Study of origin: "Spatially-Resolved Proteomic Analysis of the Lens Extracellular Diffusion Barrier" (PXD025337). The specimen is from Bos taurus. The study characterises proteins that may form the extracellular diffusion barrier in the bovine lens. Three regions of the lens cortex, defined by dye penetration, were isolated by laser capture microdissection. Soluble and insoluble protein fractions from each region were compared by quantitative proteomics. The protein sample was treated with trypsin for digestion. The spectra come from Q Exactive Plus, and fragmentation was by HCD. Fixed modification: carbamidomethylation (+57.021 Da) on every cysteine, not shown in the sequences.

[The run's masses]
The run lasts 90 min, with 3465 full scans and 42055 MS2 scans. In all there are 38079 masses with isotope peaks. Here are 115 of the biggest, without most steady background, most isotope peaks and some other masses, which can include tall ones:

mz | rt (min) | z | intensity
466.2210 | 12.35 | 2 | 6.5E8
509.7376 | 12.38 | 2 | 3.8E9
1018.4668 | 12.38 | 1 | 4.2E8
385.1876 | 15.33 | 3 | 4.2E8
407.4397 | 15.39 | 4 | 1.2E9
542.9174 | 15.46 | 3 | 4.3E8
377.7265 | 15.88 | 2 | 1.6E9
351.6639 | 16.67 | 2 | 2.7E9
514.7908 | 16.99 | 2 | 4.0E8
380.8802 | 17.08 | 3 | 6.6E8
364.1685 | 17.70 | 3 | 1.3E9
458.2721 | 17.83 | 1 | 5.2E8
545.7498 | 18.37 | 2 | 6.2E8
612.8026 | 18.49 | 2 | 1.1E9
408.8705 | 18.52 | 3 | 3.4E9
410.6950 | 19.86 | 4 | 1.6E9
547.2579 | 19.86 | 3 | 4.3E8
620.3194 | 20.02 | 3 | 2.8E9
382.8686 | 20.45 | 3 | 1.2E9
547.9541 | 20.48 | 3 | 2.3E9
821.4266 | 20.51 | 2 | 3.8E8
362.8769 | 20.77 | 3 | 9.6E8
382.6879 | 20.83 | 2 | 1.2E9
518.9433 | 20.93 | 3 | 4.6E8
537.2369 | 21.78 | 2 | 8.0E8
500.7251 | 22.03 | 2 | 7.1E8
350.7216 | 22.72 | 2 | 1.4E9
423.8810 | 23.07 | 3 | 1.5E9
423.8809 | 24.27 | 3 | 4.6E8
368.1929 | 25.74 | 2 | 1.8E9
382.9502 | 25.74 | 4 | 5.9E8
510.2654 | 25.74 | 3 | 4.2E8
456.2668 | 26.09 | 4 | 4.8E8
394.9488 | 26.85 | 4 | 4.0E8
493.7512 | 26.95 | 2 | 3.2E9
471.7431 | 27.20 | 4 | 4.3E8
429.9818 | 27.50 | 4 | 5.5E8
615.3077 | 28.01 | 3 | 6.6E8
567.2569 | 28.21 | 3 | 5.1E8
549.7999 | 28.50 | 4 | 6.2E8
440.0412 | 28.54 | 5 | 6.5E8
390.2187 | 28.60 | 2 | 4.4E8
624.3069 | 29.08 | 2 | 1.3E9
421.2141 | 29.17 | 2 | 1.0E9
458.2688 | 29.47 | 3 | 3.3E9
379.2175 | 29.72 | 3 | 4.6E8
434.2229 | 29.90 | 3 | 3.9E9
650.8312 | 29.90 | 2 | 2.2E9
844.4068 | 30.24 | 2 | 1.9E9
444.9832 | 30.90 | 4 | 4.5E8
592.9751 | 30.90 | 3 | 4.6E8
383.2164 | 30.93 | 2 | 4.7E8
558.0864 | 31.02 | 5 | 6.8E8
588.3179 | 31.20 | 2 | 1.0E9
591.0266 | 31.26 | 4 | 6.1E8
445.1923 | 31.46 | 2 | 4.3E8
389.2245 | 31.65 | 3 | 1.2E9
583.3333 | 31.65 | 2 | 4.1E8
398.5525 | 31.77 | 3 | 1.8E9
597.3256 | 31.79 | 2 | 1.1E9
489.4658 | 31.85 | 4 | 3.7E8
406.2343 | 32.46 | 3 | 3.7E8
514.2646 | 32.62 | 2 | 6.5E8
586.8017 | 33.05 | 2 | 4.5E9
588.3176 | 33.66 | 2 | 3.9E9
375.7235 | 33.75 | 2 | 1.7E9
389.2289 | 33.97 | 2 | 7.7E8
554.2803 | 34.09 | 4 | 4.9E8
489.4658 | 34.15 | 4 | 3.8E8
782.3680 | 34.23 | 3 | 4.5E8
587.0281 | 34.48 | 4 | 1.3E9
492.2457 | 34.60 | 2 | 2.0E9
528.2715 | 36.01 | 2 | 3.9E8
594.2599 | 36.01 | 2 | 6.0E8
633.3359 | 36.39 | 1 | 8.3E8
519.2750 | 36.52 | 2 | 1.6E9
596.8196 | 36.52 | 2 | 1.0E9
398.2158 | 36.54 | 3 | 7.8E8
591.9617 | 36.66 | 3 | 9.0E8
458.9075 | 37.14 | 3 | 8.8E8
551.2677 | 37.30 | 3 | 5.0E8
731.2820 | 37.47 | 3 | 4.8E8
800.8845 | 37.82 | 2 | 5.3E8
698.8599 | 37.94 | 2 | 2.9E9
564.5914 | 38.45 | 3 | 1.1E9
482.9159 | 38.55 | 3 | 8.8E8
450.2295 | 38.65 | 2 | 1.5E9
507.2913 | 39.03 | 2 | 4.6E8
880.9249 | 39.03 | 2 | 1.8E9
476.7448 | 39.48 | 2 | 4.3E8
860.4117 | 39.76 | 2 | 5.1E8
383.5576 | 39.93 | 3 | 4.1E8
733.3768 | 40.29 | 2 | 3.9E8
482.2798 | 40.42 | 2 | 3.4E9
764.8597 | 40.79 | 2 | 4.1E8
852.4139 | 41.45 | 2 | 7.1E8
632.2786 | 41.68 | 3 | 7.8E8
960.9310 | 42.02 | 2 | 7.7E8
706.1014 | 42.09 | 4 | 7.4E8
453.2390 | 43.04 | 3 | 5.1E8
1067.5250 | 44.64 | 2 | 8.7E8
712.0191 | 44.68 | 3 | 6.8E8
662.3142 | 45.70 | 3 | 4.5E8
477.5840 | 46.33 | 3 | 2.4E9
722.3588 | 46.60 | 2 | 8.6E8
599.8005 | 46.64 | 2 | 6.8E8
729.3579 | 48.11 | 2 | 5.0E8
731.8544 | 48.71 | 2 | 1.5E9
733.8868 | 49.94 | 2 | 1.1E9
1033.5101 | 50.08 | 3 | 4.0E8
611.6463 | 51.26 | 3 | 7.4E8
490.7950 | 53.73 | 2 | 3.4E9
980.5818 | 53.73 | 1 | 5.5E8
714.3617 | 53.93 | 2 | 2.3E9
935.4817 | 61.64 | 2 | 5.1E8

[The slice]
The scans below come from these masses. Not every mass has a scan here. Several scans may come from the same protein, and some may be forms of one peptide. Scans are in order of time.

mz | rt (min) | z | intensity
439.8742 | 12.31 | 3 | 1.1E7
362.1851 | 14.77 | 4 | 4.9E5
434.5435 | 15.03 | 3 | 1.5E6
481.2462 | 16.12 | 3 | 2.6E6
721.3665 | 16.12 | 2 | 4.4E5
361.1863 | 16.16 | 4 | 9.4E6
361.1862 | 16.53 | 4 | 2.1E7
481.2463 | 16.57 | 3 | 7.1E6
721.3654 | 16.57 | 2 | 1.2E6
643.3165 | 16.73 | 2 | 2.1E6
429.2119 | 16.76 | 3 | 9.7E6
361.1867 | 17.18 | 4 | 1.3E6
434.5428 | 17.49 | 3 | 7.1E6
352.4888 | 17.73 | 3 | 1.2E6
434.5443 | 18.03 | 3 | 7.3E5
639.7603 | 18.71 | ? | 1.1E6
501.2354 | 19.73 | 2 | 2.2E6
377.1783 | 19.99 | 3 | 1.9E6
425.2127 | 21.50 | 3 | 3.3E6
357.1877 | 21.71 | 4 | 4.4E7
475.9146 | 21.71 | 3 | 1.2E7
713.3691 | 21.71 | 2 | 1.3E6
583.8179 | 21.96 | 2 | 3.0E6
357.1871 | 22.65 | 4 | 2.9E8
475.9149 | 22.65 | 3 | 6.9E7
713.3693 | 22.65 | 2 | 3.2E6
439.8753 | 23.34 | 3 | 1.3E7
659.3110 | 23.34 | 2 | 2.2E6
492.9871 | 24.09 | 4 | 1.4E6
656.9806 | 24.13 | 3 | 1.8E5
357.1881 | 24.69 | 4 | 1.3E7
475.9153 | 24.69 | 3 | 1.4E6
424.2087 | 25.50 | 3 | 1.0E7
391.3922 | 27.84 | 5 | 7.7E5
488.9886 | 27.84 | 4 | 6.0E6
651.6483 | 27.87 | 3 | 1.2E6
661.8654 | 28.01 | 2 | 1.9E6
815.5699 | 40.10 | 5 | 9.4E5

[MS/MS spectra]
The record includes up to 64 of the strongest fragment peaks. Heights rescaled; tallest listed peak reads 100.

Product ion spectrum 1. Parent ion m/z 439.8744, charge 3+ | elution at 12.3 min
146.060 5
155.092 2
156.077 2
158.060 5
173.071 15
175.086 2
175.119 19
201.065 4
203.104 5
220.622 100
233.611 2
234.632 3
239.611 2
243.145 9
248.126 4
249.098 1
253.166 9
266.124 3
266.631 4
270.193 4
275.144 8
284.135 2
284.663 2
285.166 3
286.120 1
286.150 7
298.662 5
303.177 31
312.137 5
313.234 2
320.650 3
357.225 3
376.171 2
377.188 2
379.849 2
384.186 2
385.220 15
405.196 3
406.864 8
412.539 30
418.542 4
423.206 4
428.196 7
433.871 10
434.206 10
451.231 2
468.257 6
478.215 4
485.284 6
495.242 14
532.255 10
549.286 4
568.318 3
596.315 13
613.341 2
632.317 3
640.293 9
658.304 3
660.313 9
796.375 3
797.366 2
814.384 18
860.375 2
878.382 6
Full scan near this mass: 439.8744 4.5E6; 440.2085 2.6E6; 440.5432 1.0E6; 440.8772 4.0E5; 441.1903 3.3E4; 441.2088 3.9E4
Peptide: IRDM[+15.9949]QW[+31.9898]HQR
Confidence in the match: 90%
Protein: Beta-crystallin B2 (CRYBB2, P02522)
Assignments:
ion	m/z
y1	175.12
y2	303.18
y3++	220.62
y4	658.30
b2	270.19
b3	385.22
b4	532.26
b4++	266.63
b5	660.31
b6	878.38
y2-H2O	285.17
y2-NH3	286.15
y3-NH3	423.21
y4-H2O	640.29
b2-NH3	253.17
b4-CH4SO	468.26
b5-CH4SO	596.32
b6-CH4SO	814.38
b6-H2O	860.38
a3	357.23
a5	632.32
precursor-CH4SO+++	418.54
precursor-H2O+++	433.87
int(HQ)	266.12
precursor-H2O+++ isotope	434.21

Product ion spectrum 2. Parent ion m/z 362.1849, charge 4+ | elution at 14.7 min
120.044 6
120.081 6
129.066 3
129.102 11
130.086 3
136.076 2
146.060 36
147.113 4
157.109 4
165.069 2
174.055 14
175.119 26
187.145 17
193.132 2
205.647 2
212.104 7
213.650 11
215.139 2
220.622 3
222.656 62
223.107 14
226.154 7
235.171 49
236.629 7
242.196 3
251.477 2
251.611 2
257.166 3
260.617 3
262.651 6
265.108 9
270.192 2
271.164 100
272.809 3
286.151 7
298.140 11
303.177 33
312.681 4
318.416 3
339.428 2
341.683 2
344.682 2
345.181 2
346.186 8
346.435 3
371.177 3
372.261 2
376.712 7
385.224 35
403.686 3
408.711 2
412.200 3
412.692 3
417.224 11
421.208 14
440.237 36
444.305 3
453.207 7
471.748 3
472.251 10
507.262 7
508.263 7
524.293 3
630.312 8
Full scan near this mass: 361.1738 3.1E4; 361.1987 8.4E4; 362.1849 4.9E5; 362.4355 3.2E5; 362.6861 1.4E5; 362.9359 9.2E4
Relative to scan 1, the neutral mass is about 128.11 Da heavier. The peaks in common include that scan's y1, y2 and y3++.
Peptide: RIRDM[+15.9949]QW[+3.9949]HQR
Confidence in the match: 90%
Protein: Beta-crystallin B2 (CRYBB2, P02522)
Assignments:
ion	m/z
y1	175.12
y2	303.18
y3	440.24
y3++	220.62
y4	630.31
y6++	453.21
b2	270.19
b3++	213.65
b4++	271.16
b5++	344.68
b6++	408.71
b6+++	272.81
y1-H2O	157.11
y2-NH3	286.15
y5-NH3++	371.18
y6-CH4SO++	421.21
b4-NH3	524.29
b4-NH3++	262.65
a2	242.20
precursor-CH4SO++++	346.19
precursor-CH4SO++++ isotope	346.44

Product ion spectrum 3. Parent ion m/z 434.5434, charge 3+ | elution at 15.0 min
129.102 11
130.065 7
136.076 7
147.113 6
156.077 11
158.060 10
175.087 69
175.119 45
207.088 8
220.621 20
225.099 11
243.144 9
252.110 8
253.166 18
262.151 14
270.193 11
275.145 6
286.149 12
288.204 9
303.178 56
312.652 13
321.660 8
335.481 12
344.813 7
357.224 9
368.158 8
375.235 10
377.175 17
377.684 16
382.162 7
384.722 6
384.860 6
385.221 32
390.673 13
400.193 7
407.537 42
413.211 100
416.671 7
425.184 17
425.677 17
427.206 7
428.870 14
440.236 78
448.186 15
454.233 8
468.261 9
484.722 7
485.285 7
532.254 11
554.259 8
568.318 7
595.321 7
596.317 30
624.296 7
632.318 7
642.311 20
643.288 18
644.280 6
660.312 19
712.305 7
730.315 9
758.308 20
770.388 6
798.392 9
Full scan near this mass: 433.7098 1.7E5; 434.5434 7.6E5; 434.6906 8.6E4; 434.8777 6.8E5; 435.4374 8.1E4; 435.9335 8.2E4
Against scan 1, this peptide measures about 15.99 Da lighter. Shared peaks include scan 1's b2, b3, b4, b5, y1, y2 and y3++. Shifted by that mass: scan 1's y4 to 642.31.
Peptide: IRDM[+15.9949]QW[+15.9949]HQR
Confidence in the match: 90%
Protein: Beta-crystallin B2 (CRYBB2, P02522)
Assignments:
ion	m/z
y1	175.12
y2	303.18
y3	440.24
y3++	220.62
y4	642.31
y4++	321.66
y7+++	344.81
b2	270.19
b3	385.22
b4	532.25
b5	660.31
y2-NH3	286.15
y4-H2O	624.30
y5-NH3++	377.18
b2-NH3	253.17
b5-CH4SO	596.32
b5-NH3	643.29
b6-CH4SO	798.39
a3	357.22
a5	632.32
precursor-CH4SO+++	413.21
precursor-NH3+++	428.87

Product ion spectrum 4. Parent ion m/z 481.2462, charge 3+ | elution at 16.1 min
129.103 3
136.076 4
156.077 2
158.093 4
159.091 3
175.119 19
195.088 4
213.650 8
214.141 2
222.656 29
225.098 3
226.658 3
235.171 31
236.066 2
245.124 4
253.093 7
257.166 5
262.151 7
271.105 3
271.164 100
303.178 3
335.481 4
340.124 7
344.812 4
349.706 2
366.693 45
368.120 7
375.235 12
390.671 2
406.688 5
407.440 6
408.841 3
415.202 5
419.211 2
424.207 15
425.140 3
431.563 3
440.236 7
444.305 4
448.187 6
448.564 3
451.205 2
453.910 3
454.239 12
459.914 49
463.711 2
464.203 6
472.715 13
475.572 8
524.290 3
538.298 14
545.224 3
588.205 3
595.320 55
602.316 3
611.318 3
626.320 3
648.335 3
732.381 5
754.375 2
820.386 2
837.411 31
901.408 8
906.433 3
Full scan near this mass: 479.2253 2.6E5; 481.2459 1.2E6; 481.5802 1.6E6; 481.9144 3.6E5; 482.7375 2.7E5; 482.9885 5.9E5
Against scan 2, this peptide measures about 3.99 Da lighter. The peaks in common include scan 2's b3++, b4++, y1, y2 and y3. Shifted by that mass, divided by the ion's charge: scan 2's y4 to 626.32, y6++ to 451.21.
Peptide: RIRDM[+15.9949]QWHQR
Confidence in the match: 99%
Protein: Beta-crystallin B2 (CRYBB2, P02522)
Assignments:
ion	m/z
y1	175.12
y2	303.18
y3	440.24
y4	626.32
y5	754.38
y6	901.41
y6++	451.21
b3++	213.65
b4++	271.16
y1-NH3	158.09
y6-CH4SO	837.41
y6-CH4SO++	419.21
b4-NH3	524.29
precursor-CH4SO+++	459.91
precursor-NH3+++	475.57
immonium W	159.09

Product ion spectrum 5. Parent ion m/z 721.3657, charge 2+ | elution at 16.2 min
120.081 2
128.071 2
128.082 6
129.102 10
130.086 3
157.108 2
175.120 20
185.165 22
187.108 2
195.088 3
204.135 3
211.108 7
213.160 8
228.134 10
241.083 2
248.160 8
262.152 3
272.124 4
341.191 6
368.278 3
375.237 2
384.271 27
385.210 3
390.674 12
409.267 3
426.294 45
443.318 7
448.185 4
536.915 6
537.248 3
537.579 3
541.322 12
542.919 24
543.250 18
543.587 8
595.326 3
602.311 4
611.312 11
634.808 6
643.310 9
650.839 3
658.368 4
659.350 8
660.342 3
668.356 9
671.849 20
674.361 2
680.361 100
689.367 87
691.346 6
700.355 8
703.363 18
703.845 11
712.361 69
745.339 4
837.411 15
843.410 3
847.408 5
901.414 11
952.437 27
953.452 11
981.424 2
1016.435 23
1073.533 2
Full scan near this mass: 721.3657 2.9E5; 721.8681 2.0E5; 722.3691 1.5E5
Peptide: RIRDM[+15.9949]QWHQR
Confidence in the match: 90%
Protein: Beta-crystallin B2 (CRYBB2, P02522)
Assignments:
ion	m/z
y1	175.12
y6	901.41
y7	1016.44
y9++	643.31
b3	426.29
b4	541.32
y1-H2O	157.11
y6-CH4SO	837.41
y7-CH4SO	952.44
y9-CH4SO++	611.31
y9-NH3++	634.81
b3-NH3	409.27
precursor-CH4SO++	689.37
precursor-H2O++	712.36

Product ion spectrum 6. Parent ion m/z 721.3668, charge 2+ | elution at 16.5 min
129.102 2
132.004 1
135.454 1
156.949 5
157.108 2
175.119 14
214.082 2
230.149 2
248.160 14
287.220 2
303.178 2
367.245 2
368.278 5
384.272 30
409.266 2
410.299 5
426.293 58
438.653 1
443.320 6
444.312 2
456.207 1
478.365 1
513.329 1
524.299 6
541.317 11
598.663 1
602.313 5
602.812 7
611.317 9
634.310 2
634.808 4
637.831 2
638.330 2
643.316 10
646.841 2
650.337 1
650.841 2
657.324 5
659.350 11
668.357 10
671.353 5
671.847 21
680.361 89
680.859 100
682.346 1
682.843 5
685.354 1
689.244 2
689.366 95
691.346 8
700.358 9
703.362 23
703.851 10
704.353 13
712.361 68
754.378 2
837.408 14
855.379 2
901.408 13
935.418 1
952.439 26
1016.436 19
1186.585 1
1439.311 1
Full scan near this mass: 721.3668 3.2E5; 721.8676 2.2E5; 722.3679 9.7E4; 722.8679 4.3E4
The same precursor as scan 5 and at about the same time. Shared peaks include scan 5's b3, b4, y1, y6, y7 and y9++.
Peptide: RIRDM[+15.9949]QWHQR
Confidence in the match: 99%
Protein: Beta-crystallin B2 (CRYBB2, P02522)
Assignments:
ion	m/z
y1	175.12
y2	303.18
y5	754.38
y6	901.41
y7	1016.44
y9++	643.32
b3	426.29
b4	541.32
b9++	634.31
y1-H2O	157.11
y6-CH4SO	837.41
y7-CH4SO	952.44
y9-CH4SO++	611.32
y9-NH3++	634.81
b3-NH3	409.27
b4-NH3	524.30
a4	513.33
precursor-CH4SO++	689.37
precursor-H2O++	712.36

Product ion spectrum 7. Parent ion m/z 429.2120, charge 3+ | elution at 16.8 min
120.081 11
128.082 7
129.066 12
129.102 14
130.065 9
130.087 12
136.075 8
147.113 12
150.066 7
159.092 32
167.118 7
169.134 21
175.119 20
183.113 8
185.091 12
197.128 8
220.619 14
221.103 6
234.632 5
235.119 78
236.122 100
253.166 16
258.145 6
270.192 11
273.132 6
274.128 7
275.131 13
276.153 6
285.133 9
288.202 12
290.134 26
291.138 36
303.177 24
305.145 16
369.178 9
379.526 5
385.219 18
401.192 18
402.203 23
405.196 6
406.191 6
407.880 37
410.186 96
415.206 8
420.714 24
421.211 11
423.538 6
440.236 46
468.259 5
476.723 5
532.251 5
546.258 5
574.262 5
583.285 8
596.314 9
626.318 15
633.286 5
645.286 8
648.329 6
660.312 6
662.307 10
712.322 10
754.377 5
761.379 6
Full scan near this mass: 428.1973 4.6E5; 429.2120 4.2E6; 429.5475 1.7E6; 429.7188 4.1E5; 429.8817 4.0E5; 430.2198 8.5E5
Against scan 3, the neutral mass is about 15.99 Da lighter. The peaks in common include scan 3's b2, b3, b4, b5, y1, y2, y3 and y3++. Moved by the same mass: scan 3's y4 to 626.32.
Peptide: IRDM[+15.9949]QWHQR
Confidence in the match: 99%
Protein: Beta-crystallin B2 (CRYBB2, P02522)
Assignments:
ion	m/z
y1	175.12
y2	303.18
y3	440.24
y3++	220.62
y4	626.32
y5	754.38
b2	270.19
b3	385.22
b4	532.25
b5	660.31
y4-NH3++	305.15
y5-NH3++	369.18
b2-NH3	253.17
b4-CH4SO	468.26
b5-CH4SO	596.31
precursor-CH4SO+++	407.88
precursor-NH3+++	423.54
immonium W	159.09

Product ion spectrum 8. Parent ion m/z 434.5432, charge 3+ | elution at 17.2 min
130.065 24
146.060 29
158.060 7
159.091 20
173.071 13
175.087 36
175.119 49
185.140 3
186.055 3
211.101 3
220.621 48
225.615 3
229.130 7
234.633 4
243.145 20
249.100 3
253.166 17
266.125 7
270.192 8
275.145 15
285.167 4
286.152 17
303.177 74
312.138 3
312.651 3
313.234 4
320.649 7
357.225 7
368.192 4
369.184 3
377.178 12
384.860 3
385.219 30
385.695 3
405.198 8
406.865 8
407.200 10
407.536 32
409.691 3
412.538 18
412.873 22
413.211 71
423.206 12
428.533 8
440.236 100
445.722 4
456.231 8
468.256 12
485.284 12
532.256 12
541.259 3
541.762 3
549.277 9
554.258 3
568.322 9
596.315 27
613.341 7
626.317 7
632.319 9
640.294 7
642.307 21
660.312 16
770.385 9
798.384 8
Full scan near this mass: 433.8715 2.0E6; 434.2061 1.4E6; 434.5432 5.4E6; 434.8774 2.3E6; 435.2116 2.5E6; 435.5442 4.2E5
The same precursor as scan 3, but 2 min later. Shared peaks include that scan's b3, b4, b5, y1, y2, y3, y3++ and y4.
Peptide: IRDM[+15.9949]QW[+15.9949]HQR
Confidence in the match: 90%
Protein: Beta-crystallin B2 (CRYBB2, P02522)
Assignments:
ion	m/z
y1	175.12
y2	303.18
y3	440.24
y3++	220.62
y4	642.31
b2	270.19
b3	385.22
b4	532.26
b5	660.31
y2-H2O	285.17
y2-NH3	286.15
y3-NH3	423.21
y5-NH3++	377.18
b2-NH3	253.17
b3-NH3	368.19
b4-CH4SO	468.26
b5-CH4SO	596.32
b6-CH4SO	798.38
a3	357.23
a5	632.32
precursor-CH4SO+++	413.21
int(HQ)	266.13
immonium W	159.09

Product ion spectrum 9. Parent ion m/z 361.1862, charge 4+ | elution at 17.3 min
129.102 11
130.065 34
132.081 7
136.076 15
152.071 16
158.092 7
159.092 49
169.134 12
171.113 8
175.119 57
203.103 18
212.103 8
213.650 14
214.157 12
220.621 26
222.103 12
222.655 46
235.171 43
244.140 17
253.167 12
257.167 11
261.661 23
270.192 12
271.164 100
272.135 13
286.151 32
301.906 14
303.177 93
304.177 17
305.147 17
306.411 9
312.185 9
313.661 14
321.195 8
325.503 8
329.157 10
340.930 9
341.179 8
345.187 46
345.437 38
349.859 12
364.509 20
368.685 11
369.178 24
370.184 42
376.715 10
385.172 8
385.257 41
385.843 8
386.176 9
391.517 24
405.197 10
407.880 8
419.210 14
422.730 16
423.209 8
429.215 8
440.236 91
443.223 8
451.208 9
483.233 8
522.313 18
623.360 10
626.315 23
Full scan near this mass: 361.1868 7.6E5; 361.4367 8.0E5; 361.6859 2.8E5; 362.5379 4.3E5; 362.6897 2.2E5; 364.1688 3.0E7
The same neutral mass as scan 4, in a different charge state. Shared peaks include that scan's b3++, b4++, y1, y2, y3, y4 and y6++.
Peptide: RIRDM[+15.9949]QWHQR
Confidence in the match: 99%
Protein: Beta-crystallin B2 (CRYBB2, P02522)
Assignments:
ion	m/z
y1	175.12
y2	303.18
y3	440.24
y3++	220.62
y4	626.32
y4++	313.66
y6++	451.21
y8+++	391.52
y9+++	429.22
b2	270.19
b3++	213.65
b4++	271.16
b9+++	423.21
y1-NH3	158.09
y2-NH3	286.15
y4-NH3++	305.15
y5-NH3++	369.18
y6-CH4SO++	419.21
b2-NH3	253.17
precursor-CH4SO++++	345.19
int(RD-CO)	244.14
int(RD)	272.14
immonium W	159.09
precursor-CH4SO++++ isotope	345.44

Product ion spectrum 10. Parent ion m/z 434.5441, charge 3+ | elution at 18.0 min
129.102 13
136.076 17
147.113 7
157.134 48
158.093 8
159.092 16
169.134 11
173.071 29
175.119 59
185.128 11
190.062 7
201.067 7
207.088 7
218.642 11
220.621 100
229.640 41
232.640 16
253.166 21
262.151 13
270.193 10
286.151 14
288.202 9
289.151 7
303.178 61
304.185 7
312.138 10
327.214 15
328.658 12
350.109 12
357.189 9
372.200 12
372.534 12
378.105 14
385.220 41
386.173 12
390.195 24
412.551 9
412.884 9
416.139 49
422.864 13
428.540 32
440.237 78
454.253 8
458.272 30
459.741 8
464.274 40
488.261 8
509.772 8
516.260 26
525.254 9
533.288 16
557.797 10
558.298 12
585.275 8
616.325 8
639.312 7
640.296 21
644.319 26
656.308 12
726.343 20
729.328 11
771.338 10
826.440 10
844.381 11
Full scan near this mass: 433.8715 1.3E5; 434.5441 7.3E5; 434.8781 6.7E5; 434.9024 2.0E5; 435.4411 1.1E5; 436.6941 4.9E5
Compared with scan 1, this peptide measures about 15.99 Da lighter. Shared peaks include scan 1's b2, b3, y1, y2 and y3++. Shifted by that mass: that scan's b4 to 516.26, b5 to 644.32.
Peptide: IRDMQW[+31.9898]HQR
Confidence in the match: 90%
Protein: Beta-crystallin B2 (CRYBB2, P02522)
Assignments:
ion	m/z
y1	175.12
y2	303.18
y3	440.24
y3++	220.62
b2	270.19
b3	385.22
b4	516.26
b5	644.32
y1-NH3	158.09
y2-NH3	286.15
y4-H2O	640.30
b2-NH3	253.17
b6-H2O	844.38
a4	488.26
a5	616.33
precursor-H2O+++	428.54
immonium W	159.09

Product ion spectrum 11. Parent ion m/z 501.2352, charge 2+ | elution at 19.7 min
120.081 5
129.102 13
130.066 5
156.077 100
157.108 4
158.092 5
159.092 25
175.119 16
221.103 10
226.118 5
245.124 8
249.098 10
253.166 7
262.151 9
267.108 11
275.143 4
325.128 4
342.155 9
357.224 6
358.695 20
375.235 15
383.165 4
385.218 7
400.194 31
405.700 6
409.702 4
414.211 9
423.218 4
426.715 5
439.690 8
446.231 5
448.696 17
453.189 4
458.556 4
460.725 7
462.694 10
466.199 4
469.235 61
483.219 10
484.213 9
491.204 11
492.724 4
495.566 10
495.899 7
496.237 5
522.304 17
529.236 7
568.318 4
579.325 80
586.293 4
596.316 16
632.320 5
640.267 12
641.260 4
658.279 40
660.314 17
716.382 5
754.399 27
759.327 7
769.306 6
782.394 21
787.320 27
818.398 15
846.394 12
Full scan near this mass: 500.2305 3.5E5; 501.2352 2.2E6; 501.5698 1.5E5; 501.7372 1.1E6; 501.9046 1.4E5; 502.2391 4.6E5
Relative to scan 7, the neutral mass is about 284.16 Da lighter. Shared peaks include that scan's b3 and b5. Moved by the same mass: that scan's y3 to 156.08 (y1 here), y4 to 342.16 (y2 here).
Peptide: IRDM[+15.9949]QWH
Confidence in the match: 90%
Protein: Beta-crystallin B2 (CRYBB2, P02522)
Assignments:
ion	m/z
y1	156.08
y2	342.16
b3	385.22
b5	660.31
b6	846.39
y3-NH3	453.19
b2-NH3	253.17
b5-CH4SO	596.32
b6-CH4SO	782.39
a3	357.22
a5	632.32
a6	818.40
precursor-CH4SO++	469.24
precursor-NH3++	492.72
immonium W	159.09

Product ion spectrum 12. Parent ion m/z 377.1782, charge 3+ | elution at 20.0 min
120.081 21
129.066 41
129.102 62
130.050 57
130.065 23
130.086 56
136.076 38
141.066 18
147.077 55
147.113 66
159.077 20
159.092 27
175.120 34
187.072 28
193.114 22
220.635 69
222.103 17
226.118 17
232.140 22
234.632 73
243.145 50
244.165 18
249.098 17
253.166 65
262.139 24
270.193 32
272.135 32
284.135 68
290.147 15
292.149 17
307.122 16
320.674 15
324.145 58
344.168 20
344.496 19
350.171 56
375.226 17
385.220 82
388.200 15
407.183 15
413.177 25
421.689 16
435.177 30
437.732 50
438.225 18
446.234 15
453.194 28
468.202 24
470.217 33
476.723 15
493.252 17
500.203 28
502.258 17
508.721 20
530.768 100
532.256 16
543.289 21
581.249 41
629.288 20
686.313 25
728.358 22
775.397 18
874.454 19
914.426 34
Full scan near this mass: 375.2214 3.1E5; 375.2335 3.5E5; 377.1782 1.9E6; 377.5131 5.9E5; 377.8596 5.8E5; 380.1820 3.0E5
Relative to scan 11, this peptide measures about 128.06 Da heavier. Recurring here: that scan's b3. Shifted by that mass: that scan's y1 to 284.14 (y2 here), y2 to 470.22 (y3 here).
Peptide: IRDM[+15.9949]QWHQ
Confidence in the match: 99%
Protein: Beta-crystallin B2 (CRYBB2, P02522)
Assignments:
ion	m/z
y1	147.08
y2	284.14
y3	470.22
y7++	508.72
b2	270.19
b3	385.22
b3++	193.11
b4	532.26
y1-H2O	129.07
y1-NH3	130.05
y4-NH3	581.25
y7-CH4SO++	476.72
b2-NH3	253.17
immonium W	159.09

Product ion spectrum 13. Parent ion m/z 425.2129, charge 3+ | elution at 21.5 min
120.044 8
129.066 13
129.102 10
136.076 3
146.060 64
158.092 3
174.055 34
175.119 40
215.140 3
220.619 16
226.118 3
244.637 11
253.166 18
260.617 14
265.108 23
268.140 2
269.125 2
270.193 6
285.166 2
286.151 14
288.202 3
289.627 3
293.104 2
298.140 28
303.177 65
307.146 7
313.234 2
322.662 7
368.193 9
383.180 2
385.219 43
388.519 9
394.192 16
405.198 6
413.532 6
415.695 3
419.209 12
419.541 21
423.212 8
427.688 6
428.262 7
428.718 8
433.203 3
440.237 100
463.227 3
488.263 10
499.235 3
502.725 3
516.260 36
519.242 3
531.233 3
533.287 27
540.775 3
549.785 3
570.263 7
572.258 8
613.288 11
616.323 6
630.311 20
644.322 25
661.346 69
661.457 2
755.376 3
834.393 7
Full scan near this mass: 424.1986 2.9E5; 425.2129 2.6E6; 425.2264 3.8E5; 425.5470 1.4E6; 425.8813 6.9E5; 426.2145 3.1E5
Against scan 7, this peptide measures about 12.00 Da lighter. Recurring here: that scan's b2, b3, y1, y2, y3 and y3++.
Peptide: IRDMQW[+3.9949]HQR
Confidence in the match: 90%
Protein: Beta-crystallin B2 (CRYBB2, P02522)
Assignments:
ion	m/z
y1	175.12
y2	303.18
y3	440.24
y3++	220.62
y4	630.31
y7++	502.73
b2	270.19
b3	385.22
b4	516.26
b5	644.32
b5++	322.66
b6	834.39
y1-NH3	158.09
y2-H2O	285.17
y2-NH3	286.15
y3-NH3	423.21
y4-NH3	613.29
y4-NH3++	307.15
y8-NH3++	572.26
b2-NH3	253.17
b3-NH3	368.19
b4-NH3	499.24
a4	488.26
a5	616.32
precursor-H2O+++	419.21
precursor-NH3+++	419.54
int(RDMQ)	531.23

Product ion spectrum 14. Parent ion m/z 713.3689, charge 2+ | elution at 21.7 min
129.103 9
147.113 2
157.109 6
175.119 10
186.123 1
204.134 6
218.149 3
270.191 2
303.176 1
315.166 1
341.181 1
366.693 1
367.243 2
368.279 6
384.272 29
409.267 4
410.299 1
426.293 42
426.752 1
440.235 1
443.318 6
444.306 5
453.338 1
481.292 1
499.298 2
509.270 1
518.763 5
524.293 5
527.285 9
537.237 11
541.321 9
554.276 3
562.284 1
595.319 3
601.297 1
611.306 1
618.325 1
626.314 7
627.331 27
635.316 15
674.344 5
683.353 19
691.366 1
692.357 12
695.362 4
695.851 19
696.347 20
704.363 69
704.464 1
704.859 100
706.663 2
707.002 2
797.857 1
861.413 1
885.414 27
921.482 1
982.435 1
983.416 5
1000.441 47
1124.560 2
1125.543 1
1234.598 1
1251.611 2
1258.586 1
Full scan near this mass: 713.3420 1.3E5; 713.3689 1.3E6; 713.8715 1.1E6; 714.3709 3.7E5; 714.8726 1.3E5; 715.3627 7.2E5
Compared with scan 9, this peptide measures about 15.99 Da lighter. Shared peaks include that scan's b2, y1, y2, y3 and y4.
Peptide: RIRDMQWHQR
Confidence in the match: 99%
Protein: Beta-crystallin B2 (CRYBB2, P02522)
Assignments:
ion	m/z
y1	175.12
y2	303.18
y3	440.24
y4	626.31
y6	885.41
y7	1000.44
y9++	635.32
b2	270.19
b3	426.29
b4	541.32
b8++	562.28
b9	1251.61
y1-H2O	157.11
y7-H2O	982.44
y7-NH3	983.42
b3-NH3	409.27
b4-NH3	524.29
b9-NH3	1234.60
precursor-H2O++	704.36
precursor-NH3++	704.86

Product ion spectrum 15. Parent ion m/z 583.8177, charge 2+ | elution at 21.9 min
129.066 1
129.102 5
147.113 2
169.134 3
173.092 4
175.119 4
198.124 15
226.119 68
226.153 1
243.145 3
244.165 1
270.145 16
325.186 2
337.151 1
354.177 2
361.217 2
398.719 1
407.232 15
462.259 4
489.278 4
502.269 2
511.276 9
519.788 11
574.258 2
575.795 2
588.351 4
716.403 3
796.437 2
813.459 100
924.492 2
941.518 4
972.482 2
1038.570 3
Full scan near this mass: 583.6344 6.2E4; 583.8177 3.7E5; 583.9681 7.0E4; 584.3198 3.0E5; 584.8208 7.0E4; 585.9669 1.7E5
Peptide: GAPQPQVQSVR
Confidence in the match: 99%
Protein: Beta-crystallin B2 (CRYBB2, P02522)
Assignments:
ion	m/z
y1	175.12
y3	361.22
y4	489.28
y5	588.35
y6	716.40
y7	813.46
y7++	407.23
y8	941.52
y9	1038.57
y9++	519.79
b2	129.07
b3	226.12
b4	354.18
y7-NH3	796.44
y7-NH3++	398.72
y8-NH3	924.49
y8-H2O++	462.26
y9-NH3++	511.28
b4-NH3	337.15
a3	198.12
int(PQV)	325.19

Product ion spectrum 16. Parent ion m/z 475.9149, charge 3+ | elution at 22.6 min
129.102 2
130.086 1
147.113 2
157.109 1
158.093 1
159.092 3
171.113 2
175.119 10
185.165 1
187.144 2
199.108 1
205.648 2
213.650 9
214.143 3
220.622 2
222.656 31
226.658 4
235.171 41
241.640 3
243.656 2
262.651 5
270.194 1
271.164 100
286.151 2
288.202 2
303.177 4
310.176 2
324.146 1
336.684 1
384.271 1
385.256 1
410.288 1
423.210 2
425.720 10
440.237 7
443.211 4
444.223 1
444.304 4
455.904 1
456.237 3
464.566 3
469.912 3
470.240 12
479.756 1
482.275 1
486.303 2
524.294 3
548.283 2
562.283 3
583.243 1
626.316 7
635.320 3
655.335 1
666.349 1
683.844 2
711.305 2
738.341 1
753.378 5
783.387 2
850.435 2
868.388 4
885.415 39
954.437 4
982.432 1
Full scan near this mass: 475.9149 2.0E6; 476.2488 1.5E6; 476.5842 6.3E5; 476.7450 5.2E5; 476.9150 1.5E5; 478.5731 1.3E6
Same neutral mass as scan 14, at another charge. Recurring here: that scan's b2, b8++, y1, y2, y3, y4, y6 and y9++.
Peptide: RIRDMQWHQR
Confidence in the match: 99%
Protein: Beta-crystallin B2 (CRYBB2, P02522)
Assignments:
ion	m/z
y1	175.12
y2	303.18
y3	440.24
y3++	220.62
y4	626.32
y6	885.42
y6++	443.21
y9++	635.32
b2	270.19
b3++	213.65
b4++	271.16
b5++	336.68
b8++	562.28
y1-H2O	157.11
y1-NH3	158.09
y2-NH3	286.15
y3-NH3	423.21
y6-NH3	868.39
y7-H2O	982.43
b4-NH3	524.29
b4-NH3++	262.65
b5-NH3	655.34
b6-NH3	783.39
precursor-H2O+++	469.91
precursor-NH3+++	470.24
int(WH)	324.15
int(MQWH)	583.24
immonium W	159.09

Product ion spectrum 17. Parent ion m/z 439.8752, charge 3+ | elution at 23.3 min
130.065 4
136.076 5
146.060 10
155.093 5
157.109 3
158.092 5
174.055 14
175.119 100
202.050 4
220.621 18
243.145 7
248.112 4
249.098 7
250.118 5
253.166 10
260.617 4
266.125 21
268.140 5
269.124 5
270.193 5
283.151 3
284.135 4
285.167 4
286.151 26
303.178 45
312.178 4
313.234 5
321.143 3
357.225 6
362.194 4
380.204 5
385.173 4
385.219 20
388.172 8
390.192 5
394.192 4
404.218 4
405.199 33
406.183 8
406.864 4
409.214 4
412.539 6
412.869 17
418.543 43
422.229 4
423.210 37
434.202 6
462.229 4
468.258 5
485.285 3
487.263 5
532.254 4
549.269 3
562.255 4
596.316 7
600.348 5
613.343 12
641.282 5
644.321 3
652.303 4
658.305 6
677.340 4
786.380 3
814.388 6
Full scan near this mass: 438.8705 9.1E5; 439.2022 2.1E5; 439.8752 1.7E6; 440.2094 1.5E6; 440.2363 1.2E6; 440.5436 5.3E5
The same precursor as scan 1, but 11 min later. Shared peaks include that scan's b2, b3, b4, y1, y2, y3++ and y4.
Peptide: IRDM[+15.9949]QW[+31.9898]HQR
Confidence in the match: 90%
Protein: Beta-crystallin B2 (CRYBB2, P02522)
Assignments:
ion	m/z
y1	175.12
y2	303.18
y3++	220.62
y4	658.31
b2	270.19
b3	385.22
b4	532.25
y1-H2O	157.11
y1-NH3	158.09
y2-H2O	285.17
y2-NH3	286.15
y3-H2O	422.23
y3-NH3	423.21
y4-NH3	641.28
y4-NH3++	321.14
y5-NH3++	385.17
b2-NH3	253.17
b4-CH4SO	468.26
b5-CH4SO	596.32
b6-CH4SO	814.39
a3	357.23
precursor-CH4SO+++	418.54
precursor-NH3+++	434.20
int(HQ)	266.13

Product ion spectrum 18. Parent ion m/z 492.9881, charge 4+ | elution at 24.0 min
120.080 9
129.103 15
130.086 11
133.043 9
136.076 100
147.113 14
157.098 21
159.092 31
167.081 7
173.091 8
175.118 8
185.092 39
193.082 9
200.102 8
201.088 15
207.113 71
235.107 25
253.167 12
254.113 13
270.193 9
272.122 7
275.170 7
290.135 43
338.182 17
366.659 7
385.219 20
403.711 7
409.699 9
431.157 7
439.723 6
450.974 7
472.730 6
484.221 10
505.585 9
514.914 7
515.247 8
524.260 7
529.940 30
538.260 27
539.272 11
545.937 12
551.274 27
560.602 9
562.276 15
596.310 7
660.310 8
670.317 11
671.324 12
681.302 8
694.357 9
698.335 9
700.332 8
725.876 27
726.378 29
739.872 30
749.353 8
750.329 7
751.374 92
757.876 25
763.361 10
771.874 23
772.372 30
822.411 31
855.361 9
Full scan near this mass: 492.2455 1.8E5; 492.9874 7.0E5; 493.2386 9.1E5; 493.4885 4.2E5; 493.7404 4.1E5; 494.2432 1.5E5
Compared with scan 3, this peptide measures about 667.31 Da heavier. The peaks in common include that scan's b2, b3 and b5.
Peptide: IRDM[+15.9949]QWHQRGAFHPSS
Confidence in the match: 99%
Protein: Beta-crystallin B2 (CRYBB2, P02522)
Assignments:
ion	m/z
y2	193.08
y3	290.14
y10++	562.28
b2	270.19
b3	385.22
b5	660.31
b11++	698.34
b12++	771.87
b12+++	514.91
b13+++	560.60
y3-H2O	272.12
b2-NH3	253.17
b12-NH3++	763.36
immonium F	120.08
immonium W	159.09
b12+++ isotope	515.25
b12++ isotope	772.37

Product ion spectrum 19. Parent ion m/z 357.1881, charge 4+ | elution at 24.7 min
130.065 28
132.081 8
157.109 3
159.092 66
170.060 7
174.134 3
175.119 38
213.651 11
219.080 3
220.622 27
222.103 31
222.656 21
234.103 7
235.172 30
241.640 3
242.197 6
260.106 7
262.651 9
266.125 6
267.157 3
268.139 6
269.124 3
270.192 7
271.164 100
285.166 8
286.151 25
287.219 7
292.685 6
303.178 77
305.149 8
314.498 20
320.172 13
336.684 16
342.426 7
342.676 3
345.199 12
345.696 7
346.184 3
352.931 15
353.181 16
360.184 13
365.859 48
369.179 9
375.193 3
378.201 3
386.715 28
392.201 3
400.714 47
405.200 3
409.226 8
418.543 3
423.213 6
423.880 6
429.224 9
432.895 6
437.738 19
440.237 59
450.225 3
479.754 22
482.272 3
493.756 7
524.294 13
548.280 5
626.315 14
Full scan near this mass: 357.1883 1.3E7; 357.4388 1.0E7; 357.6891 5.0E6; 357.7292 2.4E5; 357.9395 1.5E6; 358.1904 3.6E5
The same neutral mass as scan 14, at another charge, but 3 min later. The peaks in common include that scan's b2, y1, y2, y3 and y4.
Peptide: RIRDMQWHQR
Confidence in the match: 99%
Protein: Beta-crystallin B2 (CRYBB2, P02522)
Assignments:
ion	m/z
y1	175.12
y2	303.18
y3	440.24
y3++	220.62
y4	626.32
y9+++	423.88
b2	270.19
b3++	213.65
b4++	271.16
b5++	336.68
b6++	400.71
b7++	493.76
b8+++	375.19
y1-H2O	157.11
y2-H2O	285.17
y2-NH3	286.15
y3-NH3	423.21
y4-NH3++	305.15
y5-NH3++	369.18
b4-NH3	524.29
b4-NH3++	262.65
b6-NH3++	392.20
a2	242.20
precursor-NH3++++	352.93
int(MQ)	260.11
int(HQ)	266.13
immonium W	159.09
precursor-NH3++++ isotope	353.18

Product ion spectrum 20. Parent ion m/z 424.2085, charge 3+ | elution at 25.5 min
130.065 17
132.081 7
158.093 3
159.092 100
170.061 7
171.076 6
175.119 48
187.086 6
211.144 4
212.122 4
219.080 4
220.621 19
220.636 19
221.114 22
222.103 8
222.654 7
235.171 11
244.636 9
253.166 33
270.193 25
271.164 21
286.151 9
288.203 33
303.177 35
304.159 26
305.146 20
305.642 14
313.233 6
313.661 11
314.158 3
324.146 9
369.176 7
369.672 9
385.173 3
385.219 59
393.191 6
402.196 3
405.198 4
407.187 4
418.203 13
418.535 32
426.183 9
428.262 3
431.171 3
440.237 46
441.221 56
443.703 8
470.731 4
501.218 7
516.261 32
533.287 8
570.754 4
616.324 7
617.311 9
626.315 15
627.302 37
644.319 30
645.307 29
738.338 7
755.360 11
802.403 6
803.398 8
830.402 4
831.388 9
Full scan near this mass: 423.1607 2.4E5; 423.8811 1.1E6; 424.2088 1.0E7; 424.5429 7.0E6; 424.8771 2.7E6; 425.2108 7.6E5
Peptide: IRDMQWHQ[+0.9840]R
Confidence in the match: 50%
Competing matches: IRDMQ[+0.9840]WHQR (confidence 45%)
Protein: Beta-crystallin B2 (CRYBB2, P02522)
Assignments for the leading candidate:
ion	m/z
y1	175.12
y2	304.16
y3	441.22
y3++	221.11
y4	627.30
y4++	314.16
y5	755.36
y6++	443.70
y7++	501.22
b2	270.19
b3	385.22
b4	516.26
b5	644.32
b6	830.40
y1-NH3	158.09
y2-H2O	286.15
y4-NH3++	305.64
y5-NH3	738.34
y5-NH3++	369.67
y8-NH3++	570.75
b2-NH3	253.17
b5-H2O	626.32
b5-H2O++	313.66
b6-NH3++	407.19
a5	616.32
a6	802.40
precursor-H2O+++	418.20
precursor-NH3+++	418.54
int(WH)	324.15
immonium W	159.09

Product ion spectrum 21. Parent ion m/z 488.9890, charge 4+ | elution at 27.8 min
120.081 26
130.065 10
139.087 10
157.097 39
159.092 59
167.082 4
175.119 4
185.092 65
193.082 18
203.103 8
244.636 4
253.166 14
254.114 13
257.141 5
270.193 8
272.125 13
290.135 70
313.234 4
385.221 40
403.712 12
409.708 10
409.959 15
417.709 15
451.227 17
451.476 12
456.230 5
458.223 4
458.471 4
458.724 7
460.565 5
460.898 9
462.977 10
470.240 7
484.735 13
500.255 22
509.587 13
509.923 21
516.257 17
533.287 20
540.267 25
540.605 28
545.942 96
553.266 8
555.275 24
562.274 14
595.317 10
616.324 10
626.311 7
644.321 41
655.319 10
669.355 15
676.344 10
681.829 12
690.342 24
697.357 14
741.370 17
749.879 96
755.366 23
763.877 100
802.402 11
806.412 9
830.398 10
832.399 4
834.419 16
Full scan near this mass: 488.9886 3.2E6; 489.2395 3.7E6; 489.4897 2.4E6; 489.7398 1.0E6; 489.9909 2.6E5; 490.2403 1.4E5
Relative to scan 18, this peptide measures about 16.00 Da lighter. Shared peaks include that scan's b2, b3, y2, y3 and y10++. Moved by the same mass, divided by the ion's charge: that scan's b5 to 644.32, b11++ to 690.34, b12++ to 763.88, b12+++ to 509.59, b13+++ to 555.28.
Peptide: IRDMQWHQRGAFHPSS
Confidence in the match: 99%
Protein: Beta-crystallin B2 (CRYBB2, P02522)
Assignments:
ion	m/z
y2	193.08
y3	290.14
y10++	562.27
y11++	655.32
b2	270.19
b3	385.22
b4	516.26
b5	644.32
b6	830.40
b9++	626.31
b11++	690.34
b11+++	460.57
b12++	763.88
b12+++	509.59
b13++	832.40
b13+++	555.28
y3-H2O	272.13
y10-H2O++	553.27
b2-NH3	253.17
b11-NH3++	681.83
b12-NH3++	755.37
a5	616.32
a6	802.40
precursor-NH3++++	484.74
int(PS-CO)	157.10
int(PS-H2O)	167.08
int(PS)	185.09
immonium F	120.08
immonium W	159.09
b12+++ isotope	509.92

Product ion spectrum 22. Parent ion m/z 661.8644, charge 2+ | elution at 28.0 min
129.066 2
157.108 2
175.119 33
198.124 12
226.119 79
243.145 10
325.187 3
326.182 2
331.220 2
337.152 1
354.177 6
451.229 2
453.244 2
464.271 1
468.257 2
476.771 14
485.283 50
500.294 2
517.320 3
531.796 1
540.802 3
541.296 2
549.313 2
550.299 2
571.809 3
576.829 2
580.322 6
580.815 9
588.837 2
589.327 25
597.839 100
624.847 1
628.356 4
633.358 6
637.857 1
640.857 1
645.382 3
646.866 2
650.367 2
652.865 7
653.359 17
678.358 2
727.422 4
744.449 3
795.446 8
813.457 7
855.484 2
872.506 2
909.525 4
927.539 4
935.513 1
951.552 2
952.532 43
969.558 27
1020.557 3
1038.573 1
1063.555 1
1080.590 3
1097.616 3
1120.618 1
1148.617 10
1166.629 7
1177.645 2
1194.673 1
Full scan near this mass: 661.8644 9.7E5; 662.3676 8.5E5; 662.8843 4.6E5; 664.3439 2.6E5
Compared with scan 15, the neutral mass is about 156.09 Da heavier. Shared peaks include scan 15's b2, b3, b4 and y1. Shifted by that mass: that scan's y3 to 517.32 (y4 here), y4 to 645.38 (y5 here), y5 to 744.45 (y6 here), y6 to 872.51 (y7 here), y7 to 969.56 (y8 here).
Peptide: GAPQPQVQSVRR
Confidence in the match: 90%
Protein: Beta-crystallin B2 (CRYBB2, P02522)
Assignments:
ion	m/z
y1	175.12
y2	331.22
y4	517.32
y5	645.38
y6	744.45
y7	872.51
y8	969.56
y8++	485.28
y9	1097.62
y9++	549.31
y10	1194.67
y10++	597.84
y11++	633.36
b2	129.07
b3	226.12
b4	354.18
b5	451.23
b7	678.36
b11	1148.62
y1-H2O	157.11
y4-NH3	500.29
y5-NH3	628.36
y6-NH3	727.42
y7-NH3	855.48
y8-H2O	951.55
y8-NH3	952.53
y8-NH3++	476.77
y9-NH3	1080.59
y9-NH3++	540.80
y10-NH3	1177.65
y10-H2O++	588.84
y10-NH3++	589.33
y11-NH3++	624.85
b4-NH3	337.15
a3	198.12
a4	326.18
a7	650.37
a11	1120.62
precursor-H2O++	652.87
precursor-NH3++	653.36
int(PQV)	325.19
int(QPQV)	453.24
int(PQPQV)	550.30

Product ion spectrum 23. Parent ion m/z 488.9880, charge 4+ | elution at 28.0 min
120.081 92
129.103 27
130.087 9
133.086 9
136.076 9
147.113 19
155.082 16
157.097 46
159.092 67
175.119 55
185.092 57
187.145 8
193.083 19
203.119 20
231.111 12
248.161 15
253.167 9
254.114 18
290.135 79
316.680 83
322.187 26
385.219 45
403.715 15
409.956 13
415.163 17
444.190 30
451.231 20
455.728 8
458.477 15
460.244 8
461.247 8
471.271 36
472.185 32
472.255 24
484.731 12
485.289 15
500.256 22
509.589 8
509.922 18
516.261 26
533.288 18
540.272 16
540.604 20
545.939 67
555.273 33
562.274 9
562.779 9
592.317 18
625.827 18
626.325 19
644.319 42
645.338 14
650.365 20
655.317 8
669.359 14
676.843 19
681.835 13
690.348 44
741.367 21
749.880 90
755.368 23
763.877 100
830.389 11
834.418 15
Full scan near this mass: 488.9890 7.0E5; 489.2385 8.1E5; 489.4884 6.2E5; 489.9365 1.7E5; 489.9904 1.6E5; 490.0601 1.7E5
The same precursor as scan 21 and at about the same time. Recurring here: scan 21's b11++, b12++, b12+++, b13+++, y2, y3, y10++ and y11++.
Peptide: IRDMQWHQRGAFHPSS
Confidence in the match: 99%
Protein: Beta-crystallin B2 (CRYBB2, P02522)
Assignments:
ion	m/z
y2	193.08
y3	290.14
y10++	562.27
y11++	655.32
b3	385.22
b4	516.26
b5	644.32
b11++	690.35
b12++	763.88
b12+++	509.59
b13+++	555.27
b2-NH3	253.17
b11-NH3++	681.84
b12-NH3++	755.37
precursor-NH3++++	484.73
immonium F	120.08
immonium W	159.09
y10++ isotope	562.78

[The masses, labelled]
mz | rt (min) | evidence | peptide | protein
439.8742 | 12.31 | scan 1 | IRDM[+15.9949]QW[+31.9898]HQR | CRYBB2
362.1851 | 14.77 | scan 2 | RIRDM[+15.9949]QW[+3.9949]HQR | CRYBB2
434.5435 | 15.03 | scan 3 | IRDM[+15.9949]QW[+15.9949]HQR | CRYBB2
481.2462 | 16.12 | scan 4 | RIRDM[+15.9949]QWHQR | CRYBB2
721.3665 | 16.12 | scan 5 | RIRDM[+15.9949]QWHQR | CRYBB2
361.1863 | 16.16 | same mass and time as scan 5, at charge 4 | RIRDM[+15.9949]QWHQR | CRYBB2
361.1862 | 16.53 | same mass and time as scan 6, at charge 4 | RIRDM[+15.9949]QWHQR | CRYBB2
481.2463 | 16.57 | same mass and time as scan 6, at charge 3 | RIRDM[+15.9949]QWHQR | CRYBB2
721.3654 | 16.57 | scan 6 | RIRDM[+15.9949]QWHQR | CRYBB2
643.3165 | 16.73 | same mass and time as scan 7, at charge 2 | IRDM[+15.9949]QWHQR | CRYBB2
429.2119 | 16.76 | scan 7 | IRDM[+15.9949]QWHQR | CRYBB2
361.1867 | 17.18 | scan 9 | RIRDM[+15.9949]QWHQR | CRYBB2
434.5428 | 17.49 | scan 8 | IRDM[+15.9949]QW[+15.9949]HQR | CRYBB2
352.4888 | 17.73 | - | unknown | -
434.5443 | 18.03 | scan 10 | IRDMQW[+31.9898]HQR | CRYBB2
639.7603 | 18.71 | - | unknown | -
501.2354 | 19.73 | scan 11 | IRDM[+15.9949]QWH | CRYBB2
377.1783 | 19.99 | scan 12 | IRDM[+15.9949]QWHQ | CRYBB2
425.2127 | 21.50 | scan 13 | IRDMQW[+3.9949]HQR | CRYBB2
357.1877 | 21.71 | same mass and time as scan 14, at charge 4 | RIRDMQWHQR | CRYBB2
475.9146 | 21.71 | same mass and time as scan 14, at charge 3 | RIRDMQWHQR | CRYBB2
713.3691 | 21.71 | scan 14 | RIRDMQWHQR | CRYBB2
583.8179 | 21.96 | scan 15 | GAPQPQVQSVR | CRYBB2
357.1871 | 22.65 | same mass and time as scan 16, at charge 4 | RIRDMQWHQR | CRYBB2
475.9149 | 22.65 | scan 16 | RIRDMQWHQR | CRYBB2
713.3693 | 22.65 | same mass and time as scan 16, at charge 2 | RIRDMQWHQR | CRYBB2
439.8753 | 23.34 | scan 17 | IRDM[+15.9949]QW[+31.9898]HQR | CRYBB2
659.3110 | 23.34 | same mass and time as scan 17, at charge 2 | IRDM[+15.9949]QW[+31.9898]HQR | CRYBB2
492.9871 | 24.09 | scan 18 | IRDM[+15.9949]QWHQRGAFHPSS | CRYBB2
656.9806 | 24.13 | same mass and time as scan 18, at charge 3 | IRDM[+15.9949]QWHQRGAFHPSS | CRYBB2
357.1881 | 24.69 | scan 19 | RIRDMQWHQR | CRYBB2
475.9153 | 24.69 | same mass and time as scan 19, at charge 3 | RIRDMQWHQR | CRYBB2
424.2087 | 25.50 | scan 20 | IRDMQWHQ[+0.9840]R (site uncertain) | CRYBB2
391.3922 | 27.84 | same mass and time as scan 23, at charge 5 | IRDMQWHQRGAFHPSS | CRYBB2
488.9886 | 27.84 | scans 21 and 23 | IRDMQWHQRGAFHPSS | CRYBB2
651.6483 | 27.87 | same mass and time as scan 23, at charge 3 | IRDMQWHQRGAFHPSS | CRYBB2
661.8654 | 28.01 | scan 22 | GAPQPQVQSVRR | CRYBB2
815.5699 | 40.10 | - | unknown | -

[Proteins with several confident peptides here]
- Scans 1, 2, 3, 4, 5, 6, 7, 8, 9, 10, 11, 12, 13, 14, 15, 16, 17, 18, 19, 20, 21, 22 and 23: 7 peptides of Beta-crystallin B2 (CRYBB2, P02522). These scans cover residues 178-205 of its 205 residues.